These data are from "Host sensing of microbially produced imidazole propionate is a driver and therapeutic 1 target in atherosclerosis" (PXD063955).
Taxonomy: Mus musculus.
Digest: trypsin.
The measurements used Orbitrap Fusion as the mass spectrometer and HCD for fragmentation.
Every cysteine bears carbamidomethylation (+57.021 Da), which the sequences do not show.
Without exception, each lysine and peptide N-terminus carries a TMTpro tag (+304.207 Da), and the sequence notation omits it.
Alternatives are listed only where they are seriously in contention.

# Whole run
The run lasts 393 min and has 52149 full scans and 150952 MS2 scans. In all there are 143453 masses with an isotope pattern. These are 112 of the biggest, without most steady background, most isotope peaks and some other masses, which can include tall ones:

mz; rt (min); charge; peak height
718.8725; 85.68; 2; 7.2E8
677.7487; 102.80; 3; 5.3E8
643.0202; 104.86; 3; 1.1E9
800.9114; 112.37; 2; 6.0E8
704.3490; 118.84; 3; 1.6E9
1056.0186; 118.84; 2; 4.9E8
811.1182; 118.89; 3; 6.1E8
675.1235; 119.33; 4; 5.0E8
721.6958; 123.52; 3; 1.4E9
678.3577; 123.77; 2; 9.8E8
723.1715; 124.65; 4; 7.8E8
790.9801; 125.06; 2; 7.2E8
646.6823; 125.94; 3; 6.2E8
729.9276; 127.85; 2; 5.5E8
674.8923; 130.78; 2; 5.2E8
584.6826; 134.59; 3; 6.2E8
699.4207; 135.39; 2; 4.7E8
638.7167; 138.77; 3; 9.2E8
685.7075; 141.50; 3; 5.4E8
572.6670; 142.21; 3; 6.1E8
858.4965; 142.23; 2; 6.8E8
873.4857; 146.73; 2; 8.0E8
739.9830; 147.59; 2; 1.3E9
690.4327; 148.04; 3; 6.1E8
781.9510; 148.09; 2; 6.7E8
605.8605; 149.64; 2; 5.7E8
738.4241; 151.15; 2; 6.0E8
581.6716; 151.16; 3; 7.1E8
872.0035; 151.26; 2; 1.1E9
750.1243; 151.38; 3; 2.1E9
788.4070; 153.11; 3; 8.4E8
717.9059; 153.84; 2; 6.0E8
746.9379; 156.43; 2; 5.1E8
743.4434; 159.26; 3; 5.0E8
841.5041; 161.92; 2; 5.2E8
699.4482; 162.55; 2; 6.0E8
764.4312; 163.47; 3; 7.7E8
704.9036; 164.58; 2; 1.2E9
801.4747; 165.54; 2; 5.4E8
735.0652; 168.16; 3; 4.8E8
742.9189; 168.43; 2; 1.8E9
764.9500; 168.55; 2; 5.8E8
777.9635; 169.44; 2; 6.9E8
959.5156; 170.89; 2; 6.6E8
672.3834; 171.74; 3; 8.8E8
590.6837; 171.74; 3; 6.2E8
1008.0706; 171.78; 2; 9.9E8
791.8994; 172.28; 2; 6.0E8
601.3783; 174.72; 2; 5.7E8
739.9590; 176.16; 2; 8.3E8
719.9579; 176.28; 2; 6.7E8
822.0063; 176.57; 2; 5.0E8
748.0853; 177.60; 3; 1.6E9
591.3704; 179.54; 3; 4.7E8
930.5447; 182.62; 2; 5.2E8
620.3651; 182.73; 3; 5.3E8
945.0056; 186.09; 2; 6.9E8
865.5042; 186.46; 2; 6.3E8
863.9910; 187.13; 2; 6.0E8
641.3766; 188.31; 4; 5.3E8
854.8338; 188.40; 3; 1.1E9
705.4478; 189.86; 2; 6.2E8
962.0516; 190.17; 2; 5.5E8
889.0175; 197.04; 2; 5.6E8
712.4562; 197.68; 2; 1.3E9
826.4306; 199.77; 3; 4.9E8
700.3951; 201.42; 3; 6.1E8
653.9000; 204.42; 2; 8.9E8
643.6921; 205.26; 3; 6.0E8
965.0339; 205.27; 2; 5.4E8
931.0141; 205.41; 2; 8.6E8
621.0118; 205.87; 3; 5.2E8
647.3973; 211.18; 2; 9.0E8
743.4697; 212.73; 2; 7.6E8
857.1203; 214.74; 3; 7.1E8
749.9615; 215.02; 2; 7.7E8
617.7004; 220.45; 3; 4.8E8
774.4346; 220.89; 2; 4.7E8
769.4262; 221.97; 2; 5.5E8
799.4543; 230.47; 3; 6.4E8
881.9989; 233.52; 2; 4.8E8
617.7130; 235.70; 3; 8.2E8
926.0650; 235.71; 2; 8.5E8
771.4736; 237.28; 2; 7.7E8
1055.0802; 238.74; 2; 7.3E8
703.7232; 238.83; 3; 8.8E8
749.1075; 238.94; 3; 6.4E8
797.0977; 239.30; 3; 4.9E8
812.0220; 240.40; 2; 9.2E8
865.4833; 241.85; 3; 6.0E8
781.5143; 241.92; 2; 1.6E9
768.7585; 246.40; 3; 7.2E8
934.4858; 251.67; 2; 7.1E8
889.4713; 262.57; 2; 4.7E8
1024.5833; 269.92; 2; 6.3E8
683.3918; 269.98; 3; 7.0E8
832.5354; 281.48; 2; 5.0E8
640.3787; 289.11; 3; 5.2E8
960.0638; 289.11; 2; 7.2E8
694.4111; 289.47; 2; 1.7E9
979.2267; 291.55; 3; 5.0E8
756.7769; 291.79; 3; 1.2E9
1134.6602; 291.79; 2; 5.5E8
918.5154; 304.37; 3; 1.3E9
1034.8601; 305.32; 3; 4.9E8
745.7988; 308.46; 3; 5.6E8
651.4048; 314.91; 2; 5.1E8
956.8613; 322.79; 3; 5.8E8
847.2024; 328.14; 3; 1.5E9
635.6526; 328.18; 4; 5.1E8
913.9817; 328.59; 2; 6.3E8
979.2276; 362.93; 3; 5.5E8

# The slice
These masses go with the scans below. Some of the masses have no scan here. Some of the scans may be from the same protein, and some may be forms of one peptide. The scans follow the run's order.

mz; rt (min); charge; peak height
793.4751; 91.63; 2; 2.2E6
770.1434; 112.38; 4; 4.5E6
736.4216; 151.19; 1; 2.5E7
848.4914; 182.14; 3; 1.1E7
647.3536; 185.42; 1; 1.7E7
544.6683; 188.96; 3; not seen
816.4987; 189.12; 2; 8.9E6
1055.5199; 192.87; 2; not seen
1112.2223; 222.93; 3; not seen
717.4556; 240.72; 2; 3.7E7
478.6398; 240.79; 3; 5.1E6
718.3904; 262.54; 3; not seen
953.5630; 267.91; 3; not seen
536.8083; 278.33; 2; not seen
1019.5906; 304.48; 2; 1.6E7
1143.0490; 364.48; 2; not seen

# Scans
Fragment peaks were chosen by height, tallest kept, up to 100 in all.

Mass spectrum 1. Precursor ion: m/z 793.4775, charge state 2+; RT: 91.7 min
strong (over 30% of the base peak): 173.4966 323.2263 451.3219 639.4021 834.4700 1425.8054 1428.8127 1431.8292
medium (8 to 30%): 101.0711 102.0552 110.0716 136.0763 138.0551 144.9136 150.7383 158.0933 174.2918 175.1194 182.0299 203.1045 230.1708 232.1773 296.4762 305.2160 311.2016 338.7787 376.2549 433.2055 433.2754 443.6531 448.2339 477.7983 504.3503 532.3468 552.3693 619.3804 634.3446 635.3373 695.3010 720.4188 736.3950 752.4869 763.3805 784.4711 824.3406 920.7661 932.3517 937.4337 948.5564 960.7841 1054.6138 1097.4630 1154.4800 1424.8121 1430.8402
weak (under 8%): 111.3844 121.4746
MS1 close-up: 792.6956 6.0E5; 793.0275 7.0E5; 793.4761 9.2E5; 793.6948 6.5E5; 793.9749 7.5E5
Hits:
1. AGVSTNISTK	confident
Ions assigned: [(639.4021, "y3"), (451.3219, "y1"), (834.4700, "b6"), (305.2160, "whole tag"), (552.3693, "y2"), (532.3468, "b3"), (1054.6138, "y7"), (433.2754, "b2"), (376.2549, "b1"), (784.4711, "prec-H2O^2+"), (752.4869, "y4"), (619.3804, "b4"), (504.3503, "a3"), (720.4188, "b5")]

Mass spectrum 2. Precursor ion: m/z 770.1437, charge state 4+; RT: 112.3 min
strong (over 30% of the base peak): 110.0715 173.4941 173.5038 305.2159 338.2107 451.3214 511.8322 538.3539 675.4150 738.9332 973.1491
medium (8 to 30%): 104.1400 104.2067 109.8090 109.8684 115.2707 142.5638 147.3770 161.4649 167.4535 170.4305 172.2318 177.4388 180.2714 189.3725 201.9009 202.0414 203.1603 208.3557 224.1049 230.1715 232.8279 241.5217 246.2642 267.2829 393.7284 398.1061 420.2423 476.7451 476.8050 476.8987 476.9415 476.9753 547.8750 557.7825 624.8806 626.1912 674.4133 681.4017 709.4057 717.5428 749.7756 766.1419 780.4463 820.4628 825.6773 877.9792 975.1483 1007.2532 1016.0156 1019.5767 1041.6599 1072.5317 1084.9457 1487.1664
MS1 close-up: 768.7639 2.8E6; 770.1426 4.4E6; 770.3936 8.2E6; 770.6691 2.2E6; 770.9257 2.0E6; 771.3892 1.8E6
Hits:
1. DIGKPEVEYDCDNMQHSK	confident
Ions assigned: [(538.3539, "y2"), (451.3214, "y1"), (738.9332, "b8^2+"), (675.4150, "y3"), (338.2107, "y3^2+"), (110.0715, "imm H"), (511.8322, "b4^2+"), (305.2159, "whole tag"), (1072.5317, "b13^2+"), (674.4133, "b7^2+"), (820.4628, "b9^2+"), (877.9792, "b10^2+"), (420.2423, "b1"), (624.8806, "b6^2+"), (393.7284, "y4-NH3^2+")]

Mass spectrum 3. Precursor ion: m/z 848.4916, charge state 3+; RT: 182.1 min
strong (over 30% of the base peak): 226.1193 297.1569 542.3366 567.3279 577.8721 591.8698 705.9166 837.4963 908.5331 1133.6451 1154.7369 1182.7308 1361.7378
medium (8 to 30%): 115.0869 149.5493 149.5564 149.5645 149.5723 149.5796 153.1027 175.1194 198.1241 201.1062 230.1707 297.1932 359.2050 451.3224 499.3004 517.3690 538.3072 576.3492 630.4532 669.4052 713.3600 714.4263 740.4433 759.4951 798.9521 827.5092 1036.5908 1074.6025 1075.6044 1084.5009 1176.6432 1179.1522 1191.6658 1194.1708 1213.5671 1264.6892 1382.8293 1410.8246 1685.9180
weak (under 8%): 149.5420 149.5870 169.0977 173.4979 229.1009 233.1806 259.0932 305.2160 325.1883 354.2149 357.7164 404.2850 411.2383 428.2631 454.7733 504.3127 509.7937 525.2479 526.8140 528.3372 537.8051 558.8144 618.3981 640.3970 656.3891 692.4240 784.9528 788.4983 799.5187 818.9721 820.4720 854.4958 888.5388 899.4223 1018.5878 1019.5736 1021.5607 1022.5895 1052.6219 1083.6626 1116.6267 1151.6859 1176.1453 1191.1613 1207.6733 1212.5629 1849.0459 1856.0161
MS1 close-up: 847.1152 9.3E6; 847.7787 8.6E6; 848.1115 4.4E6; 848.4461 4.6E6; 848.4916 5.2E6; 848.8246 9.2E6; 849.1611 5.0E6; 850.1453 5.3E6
Hits:
1. AAGR[Dimethyl]GIPAGVPMPQAPAGLAGPVR	probable
Ions assigned: [(1133.6451, "y12"), (837.4963, "y9"), (591.8698, "b10^2+"), (1361.7378, "y14"), (226.1193, "int(PQ)"), (1154.7369, "a10"), (908.5331, "y10"), (705.9166, "b12^2+"), (1182.7308, "b10"), (542.3366, "b9^2+"), (297.1569, "int(PQA)"), (567.3279, "y12^2+"), (175.1194, "y1"), (1685.9180, "y18"), (1036.5908, "y11"), (669.4052, "y7"), (1382.8293, "a12"), (201.1062, "int(PM-CO)"), (1410.8246, "b12"), (740.4433, "y8"), (1264.6892, "y13"), (198.1241, "int(PQ-CO)"), (499.3004, "y5"), (354.2149, "y3-NH3"), (558.8144, "y12-NH3^2+"), (229.1009, "int(PM)"), (1116.6267, "y12-NH3"), (325.1883, "int(PAGV)"), (169.0977, "int(PA)"), (1083.6626, "b9"), (411.2383, "y4-NH3"), (1019.5736, "y11-NH3"), (525.2479, "int(PMPQA)"), (1856.0161, "y20"), (820.4720, "y9-NH3"), (305.2160, "whole tag"), (504.3127, "b3"), (640.3970, "b11^2+"), (454.7733, "y10^2+"), (428.2631, "y4")]

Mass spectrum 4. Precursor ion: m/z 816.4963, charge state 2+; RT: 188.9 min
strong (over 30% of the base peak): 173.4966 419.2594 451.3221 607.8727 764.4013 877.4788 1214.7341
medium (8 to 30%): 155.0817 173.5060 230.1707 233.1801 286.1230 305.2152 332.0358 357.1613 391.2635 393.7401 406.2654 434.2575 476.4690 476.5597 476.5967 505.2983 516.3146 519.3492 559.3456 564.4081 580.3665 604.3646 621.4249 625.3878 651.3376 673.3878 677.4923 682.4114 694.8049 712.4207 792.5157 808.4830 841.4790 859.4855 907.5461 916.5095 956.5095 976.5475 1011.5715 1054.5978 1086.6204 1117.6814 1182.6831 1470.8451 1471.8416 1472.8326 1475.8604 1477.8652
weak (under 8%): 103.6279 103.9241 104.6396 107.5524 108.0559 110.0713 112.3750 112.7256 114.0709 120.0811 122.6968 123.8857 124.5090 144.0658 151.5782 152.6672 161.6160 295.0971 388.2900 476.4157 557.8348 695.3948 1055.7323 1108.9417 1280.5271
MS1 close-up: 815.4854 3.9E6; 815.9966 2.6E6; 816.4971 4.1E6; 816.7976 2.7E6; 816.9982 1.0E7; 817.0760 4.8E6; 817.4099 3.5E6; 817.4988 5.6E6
Hits:
1. TIYTIDGLK	probable
Ions assigned: [(451.3221, "y1"), (564.4081, "y2"), (305.2152, "whole tag"), (406.2654, "b1"), (621.4249, "y3"), (519.3492, "b2"), (1011.5715, "b6"), (682.4114, "b3")]
Likely interfering peptide: NPPIDDLIK [z=2] - b2 516.3146, y3 677.4923, y4 792.5157, b5 841.4790, y5 907.5461, b6 956.5095, y7 1117.6814, y8 1214.7341

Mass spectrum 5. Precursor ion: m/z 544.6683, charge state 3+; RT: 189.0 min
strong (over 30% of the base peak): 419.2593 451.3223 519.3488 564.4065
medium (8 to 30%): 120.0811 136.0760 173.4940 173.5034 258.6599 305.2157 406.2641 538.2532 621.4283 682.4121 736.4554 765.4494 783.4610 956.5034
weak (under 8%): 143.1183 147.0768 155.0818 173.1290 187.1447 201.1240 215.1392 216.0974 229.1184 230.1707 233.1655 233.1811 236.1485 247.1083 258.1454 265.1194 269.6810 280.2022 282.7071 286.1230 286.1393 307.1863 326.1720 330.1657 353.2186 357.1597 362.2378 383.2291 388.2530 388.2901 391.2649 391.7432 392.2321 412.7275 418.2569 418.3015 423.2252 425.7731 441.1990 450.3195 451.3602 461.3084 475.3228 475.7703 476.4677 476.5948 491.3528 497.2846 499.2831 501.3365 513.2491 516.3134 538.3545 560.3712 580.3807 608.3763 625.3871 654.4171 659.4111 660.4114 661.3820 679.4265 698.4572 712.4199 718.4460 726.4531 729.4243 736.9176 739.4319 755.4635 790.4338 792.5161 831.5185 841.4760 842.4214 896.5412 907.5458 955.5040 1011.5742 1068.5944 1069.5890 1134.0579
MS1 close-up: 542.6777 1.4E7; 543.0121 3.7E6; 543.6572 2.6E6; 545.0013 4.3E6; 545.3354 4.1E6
Same neutral mass as scan 4, at another charge and at about the same time. Recurring here: that scan's b1, b2, b3, b6, y1, y2 and y3.
Hits:
1. TIYTIDGLK	confident
Ions assigned: [(451.3223, "y1"), (519.3488, "b2"), (564.4065, "y2"), (682.4121, "b3"), (783.4610, "b4"), (136.0760, "imm Y"), (765.4494, "b4-H2O"), (406.2641, "b1"), (621.4283, "y3"), (736.4554, "y4"), (305.2157, "whole tag"), (187.1447, "int(TI-CO)"), (654.4171, "a3"), (1068.5944, "b7"), (501.3365, "b2-H2O"), (247.1083, "int(YT-H2O)"), (491.3528, "a2"), (201.1240, "int(ID-CO)"), (755.4635, "a4"), (229.1184, "int(ID)"), (282.7071, "y2^2+"), (330.1657, "int(TID)"), (286.1393, "int(IDG)"), (215.1392, "int(TI)"), (718.4460, "y4-H2O"), (1011.5742, "b6"), (896.5412, "b5"), (265.1194, "int(YT)")]
Likely interfering peptide: NPPIDDLIK [z=3] - b2 516.3134, b4 726.4531, y4 792.5161, b5 841.4760, y5 907.5458, b6 956.5034, b7 1069.5890

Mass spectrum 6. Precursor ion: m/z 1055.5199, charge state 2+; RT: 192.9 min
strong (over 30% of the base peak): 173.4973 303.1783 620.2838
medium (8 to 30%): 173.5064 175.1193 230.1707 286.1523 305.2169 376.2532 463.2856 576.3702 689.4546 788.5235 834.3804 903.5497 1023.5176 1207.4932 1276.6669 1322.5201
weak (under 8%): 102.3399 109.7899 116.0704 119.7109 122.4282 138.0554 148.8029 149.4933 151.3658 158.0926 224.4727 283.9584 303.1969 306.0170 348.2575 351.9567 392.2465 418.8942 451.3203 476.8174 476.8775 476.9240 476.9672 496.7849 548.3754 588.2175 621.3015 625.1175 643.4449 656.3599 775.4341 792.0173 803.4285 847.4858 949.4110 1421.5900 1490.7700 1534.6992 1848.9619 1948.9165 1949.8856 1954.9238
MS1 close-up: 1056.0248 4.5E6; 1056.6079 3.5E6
Hits:
1. ASLLVDEEDVDAMDQR	confident
Ions assigned: [(303.1783, "y2"), (620.2838, "y5"), (689.4546, "b4"), (1207.4932, "y10"), (834.3804, "y7"), (376.2532, "b1"), (576.3702, "b3"), (463.2856, "b2"), (788.5235, "b5"), (903.5497, "b6"), (175.1193, "y1"), (1276.6669, "b9"), (286.1523, "y2-NH3"), (1322.5201, "y11"), (305.2169, "whole tag"), (949.4110, "y8"), (1421.5900, "y12"), (548.3754, "a3"), (1490.7700, "b11"), (348.2575, "a1"), (158.0926, "y1-NH3")]

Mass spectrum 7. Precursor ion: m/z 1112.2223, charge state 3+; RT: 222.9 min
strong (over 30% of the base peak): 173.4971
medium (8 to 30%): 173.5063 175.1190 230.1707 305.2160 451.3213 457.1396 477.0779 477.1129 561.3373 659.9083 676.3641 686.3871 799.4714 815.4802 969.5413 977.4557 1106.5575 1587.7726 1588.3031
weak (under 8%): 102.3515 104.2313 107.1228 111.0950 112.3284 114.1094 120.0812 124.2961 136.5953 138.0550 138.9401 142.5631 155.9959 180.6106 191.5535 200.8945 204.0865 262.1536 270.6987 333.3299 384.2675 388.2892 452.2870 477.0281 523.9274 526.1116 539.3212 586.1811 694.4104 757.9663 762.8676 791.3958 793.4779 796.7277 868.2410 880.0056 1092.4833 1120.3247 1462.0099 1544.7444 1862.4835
Hits:
1. FSFLSKPVDENNQQDGEDDSLVSR	probable
Ions assigned: [(561.3373, "y5"), (977.4557, "y9"), (659.9083, "b6^2+"), (815.4802, "b9^2+"), (676.3641, "y6"), (1106.5575, "prec-NH3^3+"), (305.2160, "whole tag"), (175.1190, "y1"), (686.3871, "b3"), (799.4714, "b4"), (791.3958, "y7"), (452.2870, "b1"), (539.3212, "b2"), (1092.4833, "y10"), (880.0056, "b10^2+"), (757.9663, "b8^2+"), (262.1536, "y2"), (120.0812, "imm F")]

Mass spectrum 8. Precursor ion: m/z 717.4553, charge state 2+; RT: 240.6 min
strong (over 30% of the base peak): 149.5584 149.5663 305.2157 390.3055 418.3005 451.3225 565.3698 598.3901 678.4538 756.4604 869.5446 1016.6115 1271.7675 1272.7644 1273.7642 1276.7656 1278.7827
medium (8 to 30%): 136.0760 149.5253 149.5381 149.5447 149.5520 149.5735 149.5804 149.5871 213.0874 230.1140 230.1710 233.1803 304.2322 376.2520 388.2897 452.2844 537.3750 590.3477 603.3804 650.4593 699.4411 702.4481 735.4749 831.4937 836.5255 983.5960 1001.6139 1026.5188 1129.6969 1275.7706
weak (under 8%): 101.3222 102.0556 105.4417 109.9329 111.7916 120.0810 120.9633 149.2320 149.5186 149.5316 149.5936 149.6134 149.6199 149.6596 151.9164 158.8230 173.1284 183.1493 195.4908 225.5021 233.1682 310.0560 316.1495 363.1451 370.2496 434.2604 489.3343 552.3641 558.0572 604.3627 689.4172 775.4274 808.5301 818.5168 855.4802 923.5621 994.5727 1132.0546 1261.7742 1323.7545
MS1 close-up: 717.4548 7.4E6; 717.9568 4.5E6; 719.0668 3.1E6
Hits:
1. IFIGTFK	confident
Ions assigned: [(418.3005, "b1"), (565.3698, "b2"), (756.4604, "y4"), (1016.6115, "y6"), (451.3225, "y1"), (390.3055, "a1"), (305.2157, "whole tag"), (678.4538, "b3"), (598.3901, "y2"), (869.5446, "y5"), (699.4411, "y3"), (735.4749, "b4"), (836.5255, "b5"), (537.3750, "a2"), (650.4593, "a3"), (983.5960, "b6"), (120.0810, "imm F"), (808.5301, "a5"), (818.5168, "b5-H2O")]

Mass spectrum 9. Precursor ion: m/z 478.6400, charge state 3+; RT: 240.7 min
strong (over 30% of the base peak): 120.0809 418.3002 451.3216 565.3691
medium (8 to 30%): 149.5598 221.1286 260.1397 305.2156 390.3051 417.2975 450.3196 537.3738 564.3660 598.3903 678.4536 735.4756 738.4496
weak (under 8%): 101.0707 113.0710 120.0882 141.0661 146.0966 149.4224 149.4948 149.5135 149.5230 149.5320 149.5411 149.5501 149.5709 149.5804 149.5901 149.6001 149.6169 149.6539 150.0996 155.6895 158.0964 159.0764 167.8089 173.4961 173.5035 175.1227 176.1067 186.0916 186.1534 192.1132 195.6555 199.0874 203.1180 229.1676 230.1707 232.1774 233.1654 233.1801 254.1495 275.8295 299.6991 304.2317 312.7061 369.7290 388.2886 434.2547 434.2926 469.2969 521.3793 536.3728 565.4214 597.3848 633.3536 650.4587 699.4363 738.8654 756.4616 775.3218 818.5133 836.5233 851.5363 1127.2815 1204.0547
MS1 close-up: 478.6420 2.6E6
The same neutral mass as scan 8, in a different charge state and at about the same time. Shared peaks include that scan's b2, b3, b4, b5, y1, y2, y3 and y4.
Hits:
1. IFIGTFK	confident
Ions assigned: [(565.3691, "b2"), (418.3002, "b1"), (120.0809, "imm F"), (451.3216, "y1"), (598.3903, "y2"), (390.3051, "a1"), (305.2156, "whole tag"), (735.4756, "b4"), (738.4496, "y4-H2O"), (678.4536, "b3"), (537.3738, "a2"), (756.4616, "y4"), (299.6991, "y2^2+"), (369.7290, "y4-H2O^2+"), (650.4587, "a3"), (818.5133, "b5-H2O"), (699.4363, "y3"), (159.0764, "int(GT)"), (836.5233, "b5"), (851.5363, "y5-H2O"), (141.0661, "int(GT-H2O)"), (434.2926, "y1-NH3")]

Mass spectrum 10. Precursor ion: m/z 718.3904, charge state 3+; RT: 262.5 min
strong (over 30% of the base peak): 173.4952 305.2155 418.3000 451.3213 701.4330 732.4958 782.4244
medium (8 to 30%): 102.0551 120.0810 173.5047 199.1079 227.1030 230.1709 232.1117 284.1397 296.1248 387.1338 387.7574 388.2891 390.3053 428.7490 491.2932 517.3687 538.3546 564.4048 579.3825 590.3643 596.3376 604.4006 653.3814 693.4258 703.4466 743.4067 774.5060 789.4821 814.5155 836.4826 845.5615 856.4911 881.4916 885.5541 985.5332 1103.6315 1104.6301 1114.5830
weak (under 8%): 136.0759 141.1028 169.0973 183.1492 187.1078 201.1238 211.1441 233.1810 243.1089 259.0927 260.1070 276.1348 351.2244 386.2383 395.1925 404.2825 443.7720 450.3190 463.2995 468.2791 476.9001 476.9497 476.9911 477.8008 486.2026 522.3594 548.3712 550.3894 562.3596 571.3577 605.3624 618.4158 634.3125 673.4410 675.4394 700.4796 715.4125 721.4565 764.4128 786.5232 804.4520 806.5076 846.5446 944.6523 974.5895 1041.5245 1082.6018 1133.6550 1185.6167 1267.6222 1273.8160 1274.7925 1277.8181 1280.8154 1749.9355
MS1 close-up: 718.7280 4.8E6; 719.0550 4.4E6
Hits:
1. YQFLEEAFQNQK	probable
Ions assigned: [(451.3213, "y1"), (305.2155, "whole tag"), (120.0810, "imm F"), (743.4067, "b3"), (693.4258, "y3"), (596.3376, "b2"), (102.0551, "imm E"), (985.5332, "b5"), (856.4911, "b4"), (1114.5830, "b6"), (579.3825, "y2"), (562.3596, "y2-NH3"), (1185.6167, "b7"), (715.4125, "a3"), (136.0759, "imm Y"), (468.2791, "b1"), (804.4520, "y4-NH3")]

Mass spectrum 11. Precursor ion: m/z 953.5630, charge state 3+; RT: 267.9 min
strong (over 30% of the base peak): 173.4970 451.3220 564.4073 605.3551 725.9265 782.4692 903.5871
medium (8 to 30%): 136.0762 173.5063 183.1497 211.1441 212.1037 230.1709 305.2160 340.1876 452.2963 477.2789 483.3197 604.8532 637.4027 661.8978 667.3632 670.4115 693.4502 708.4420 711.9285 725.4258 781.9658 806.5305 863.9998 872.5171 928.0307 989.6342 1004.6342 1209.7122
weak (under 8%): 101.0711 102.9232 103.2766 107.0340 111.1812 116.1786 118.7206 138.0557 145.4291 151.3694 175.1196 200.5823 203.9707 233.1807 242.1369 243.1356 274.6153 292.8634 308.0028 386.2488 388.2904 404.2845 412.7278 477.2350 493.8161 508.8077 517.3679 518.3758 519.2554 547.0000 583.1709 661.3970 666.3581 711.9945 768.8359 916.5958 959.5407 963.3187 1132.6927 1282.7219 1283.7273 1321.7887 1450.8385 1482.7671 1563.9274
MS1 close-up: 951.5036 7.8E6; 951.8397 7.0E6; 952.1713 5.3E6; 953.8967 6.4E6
Hits:
1. KLDEDLQLYQTPLELK	confident
Ions assigned: [(725.9265, "b7^2+"), (903.5871, "y5"), (782.4692, "b8^2+"), (451.3220, "y1"), (605.3551, "b5^2+"), (564.4073, "y2"), (863.9998, "b9^2+"), (661.8978, "b6^2+"), (693.4502, "y3"), (1004.6342, "y6"), (928.0307, "b10^2+"), (452.2963, "y5^2+"), (483.3197, "b3^2+"), (806.5305, "y4"), (136.0762, "imm Y"), (211.1441, "int(PL)"), (340.1876, "int(PLE)"), (305.2160, "whole tag"), (183.1497, "int(PL-CO)"), (1209.7122, "b5"), (1450.8385, "b7"), (1563.9274, "b8"), (1132.6927, "y7"), (493.8161, "y6-H2O^2+"), (243.1356, "int(LE)"), (101.0711, "imm Q")]

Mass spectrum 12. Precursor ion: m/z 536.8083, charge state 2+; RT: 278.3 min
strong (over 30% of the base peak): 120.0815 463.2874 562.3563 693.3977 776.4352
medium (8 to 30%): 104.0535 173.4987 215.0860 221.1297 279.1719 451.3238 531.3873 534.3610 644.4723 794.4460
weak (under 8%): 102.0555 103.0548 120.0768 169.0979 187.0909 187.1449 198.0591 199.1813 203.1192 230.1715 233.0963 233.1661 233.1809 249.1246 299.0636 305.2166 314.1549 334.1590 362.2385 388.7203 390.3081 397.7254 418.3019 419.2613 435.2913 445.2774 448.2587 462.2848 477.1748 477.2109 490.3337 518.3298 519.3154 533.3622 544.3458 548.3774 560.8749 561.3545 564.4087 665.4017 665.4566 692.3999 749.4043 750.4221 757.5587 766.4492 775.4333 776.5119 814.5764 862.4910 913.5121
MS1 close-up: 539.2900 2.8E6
Hits:
1. GTVMTFL	confident
Ions assigned: [(120.0815, "imm F"), (562.3563, "b3"), (693.3977, "b4"), (776.4352, "b5-H2O"), (463.2874, "b2"), (221.1297, "int(TF-CO)"), (794.4460, "b5"), (279.1719, "y2"), (534.3610, "a3"), (104.0535, "imm M"), (215.0860, "int(MT-H2O)"), (544.3458, "b3-H2O"), (766.4492, "a5"), (362.2385, "b1"), (665.4017, "a4"), (249.1246, "int(TF)"), (435.2913, "a2"), (445.2774, "b2-H2O"), (305.2166, "whole tag"), (233.0963, "int(MT)")]

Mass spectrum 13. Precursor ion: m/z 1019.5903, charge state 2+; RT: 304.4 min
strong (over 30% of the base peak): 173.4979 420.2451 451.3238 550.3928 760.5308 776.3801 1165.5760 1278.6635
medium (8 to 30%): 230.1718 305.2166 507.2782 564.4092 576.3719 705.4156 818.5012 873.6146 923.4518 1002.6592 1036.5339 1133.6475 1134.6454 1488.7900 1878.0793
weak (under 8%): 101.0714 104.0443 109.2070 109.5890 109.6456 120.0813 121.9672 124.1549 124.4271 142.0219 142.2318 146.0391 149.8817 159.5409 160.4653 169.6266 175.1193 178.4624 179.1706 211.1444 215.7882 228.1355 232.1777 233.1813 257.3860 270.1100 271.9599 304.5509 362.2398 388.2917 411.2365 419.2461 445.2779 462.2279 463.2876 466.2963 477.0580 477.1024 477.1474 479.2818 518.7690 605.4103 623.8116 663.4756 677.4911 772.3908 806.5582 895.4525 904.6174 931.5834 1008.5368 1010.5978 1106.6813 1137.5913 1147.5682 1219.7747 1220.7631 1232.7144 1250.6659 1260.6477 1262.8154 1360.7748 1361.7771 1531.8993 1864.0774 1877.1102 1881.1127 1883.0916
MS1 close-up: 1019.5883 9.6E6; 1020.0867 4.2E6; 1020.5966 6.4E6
Hits:
1. DSPGDFLELPIVK	confident
Ions assigned: [(760.5308, "y4"), (451.3238, "y1"), (1165.5760, "b8"), (776.3801, "b5"), (420.2451, "b1"), (1278.6635, "b9"), (550.3928, "y2"), (923.4518, "b6"), (1036.5339, "b7"), (507.2782, "b2"), (873.6146, "y5"), (305.2166, "whole tag"), (1002.6592, "y6"), (1488.7900, "b11"), (1147.5682, "b8-H2O"), (1262.8154, "y8"), (1250.6659, "a9"), (1008.5368, "a7"), (270.1100, "int(PGD)"), (120.0813, "imm F"), (479.2818, "a2"), (663.4756, "y3"), (1010.5978, "prec-H2O^2+"), (895.4525, "a6"), (1260.6477, "b9-H2O"), (211.1444, "int(LP)")]
Likely interfering peptide: GTIEILSDVQLIK [z=2] - b2 463.2876, y2 564.4092, b3 576.3719, y3 677.4911, b4 705.4156, b5 818.5012, y5 904.6174, b6 931.5834, y7 1106.6813, b8 1133.6475, y8 1219.7747, b9 1232.7144, b10 1360.7748

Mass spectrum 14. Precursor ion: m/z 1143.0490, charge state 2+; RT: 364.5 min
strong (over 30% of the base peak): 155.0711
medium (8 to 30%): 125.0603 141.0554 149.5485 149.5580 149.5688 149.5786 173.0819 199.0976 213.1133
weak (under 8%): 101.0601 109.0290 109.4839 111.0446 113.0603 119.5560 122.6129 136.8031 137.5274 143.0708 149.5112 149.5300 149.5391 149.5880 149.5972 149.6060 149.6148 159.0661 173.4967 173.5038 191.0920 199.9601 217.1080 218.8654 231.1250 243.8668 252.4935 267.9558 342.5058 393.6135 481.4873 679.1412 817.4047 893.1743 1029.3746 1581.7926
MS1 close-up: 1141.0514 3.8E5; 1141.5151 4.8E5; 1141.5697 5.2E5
Hits: not identified

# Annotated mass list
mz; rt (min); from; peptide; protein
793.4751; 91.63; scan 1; AGVSTNISTK; Nup98
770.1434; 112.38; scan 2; DIGKPEVEYDCDNMQHSK; Trim33
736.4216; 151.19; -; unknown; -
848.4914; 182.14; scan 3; AAGR[Dimethyl]GIPAGVPMPQAPAGLAGPVR; Snrpb
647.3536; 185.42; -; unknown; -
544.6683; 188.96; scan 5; TIYTIDGLK; Dclk1
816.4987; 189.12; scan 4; TIYTIDGLK; Dclk1
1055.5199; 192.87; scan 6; ASLLVDEEDVDAMDQR; Nup98
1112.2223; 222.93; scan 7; FSFLSKPVDENNQQDGEDDSLVSR; Nup98
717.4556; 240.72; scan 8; IFIGTFK; Snrpb (or a close relative)
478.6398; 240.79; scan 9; IFIGTFK; Snrpb (or a close relative)
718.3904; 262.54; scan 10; YQFLEEAFQNQK; Trim33 (or a close relative)
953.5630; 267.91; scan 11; KLDEDLQLYQTPLELK; Nup98
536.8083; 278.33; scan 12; GTVMTFL; Ddt
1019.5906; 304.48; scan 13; DSPGDFLELPIVK; Nup98
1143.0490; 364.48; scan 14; unknown; -

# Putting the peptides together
- Scans 1, 6, 7, 11 and 13: 5 peptides of Nuclear pore complex protein Nup98-Nup96 (Nup98, Q6PFD9). These scans cover residues 176-185, 634-657, 996-1011, 1206-1221 and 1254-1266 of its 1816 residues.
- Scans 2 and 10: 2 peptides of E3 ubiquitin-protein ligase TRIM33 (Trim33, Q99PP7). These scans cover residues 325-336 and 948-965 of its 1142 residues. 1 of the peptides could also come from a close relative.
- Scans 3, 8 and 9: 2 peptides of Small nuclear ribonucleoprotein-associated protein B (Snrpb, P27048). These scans cover residues 26-32 and 109-132 of its 231 residues. 1 of the peptides could also come from a close relative.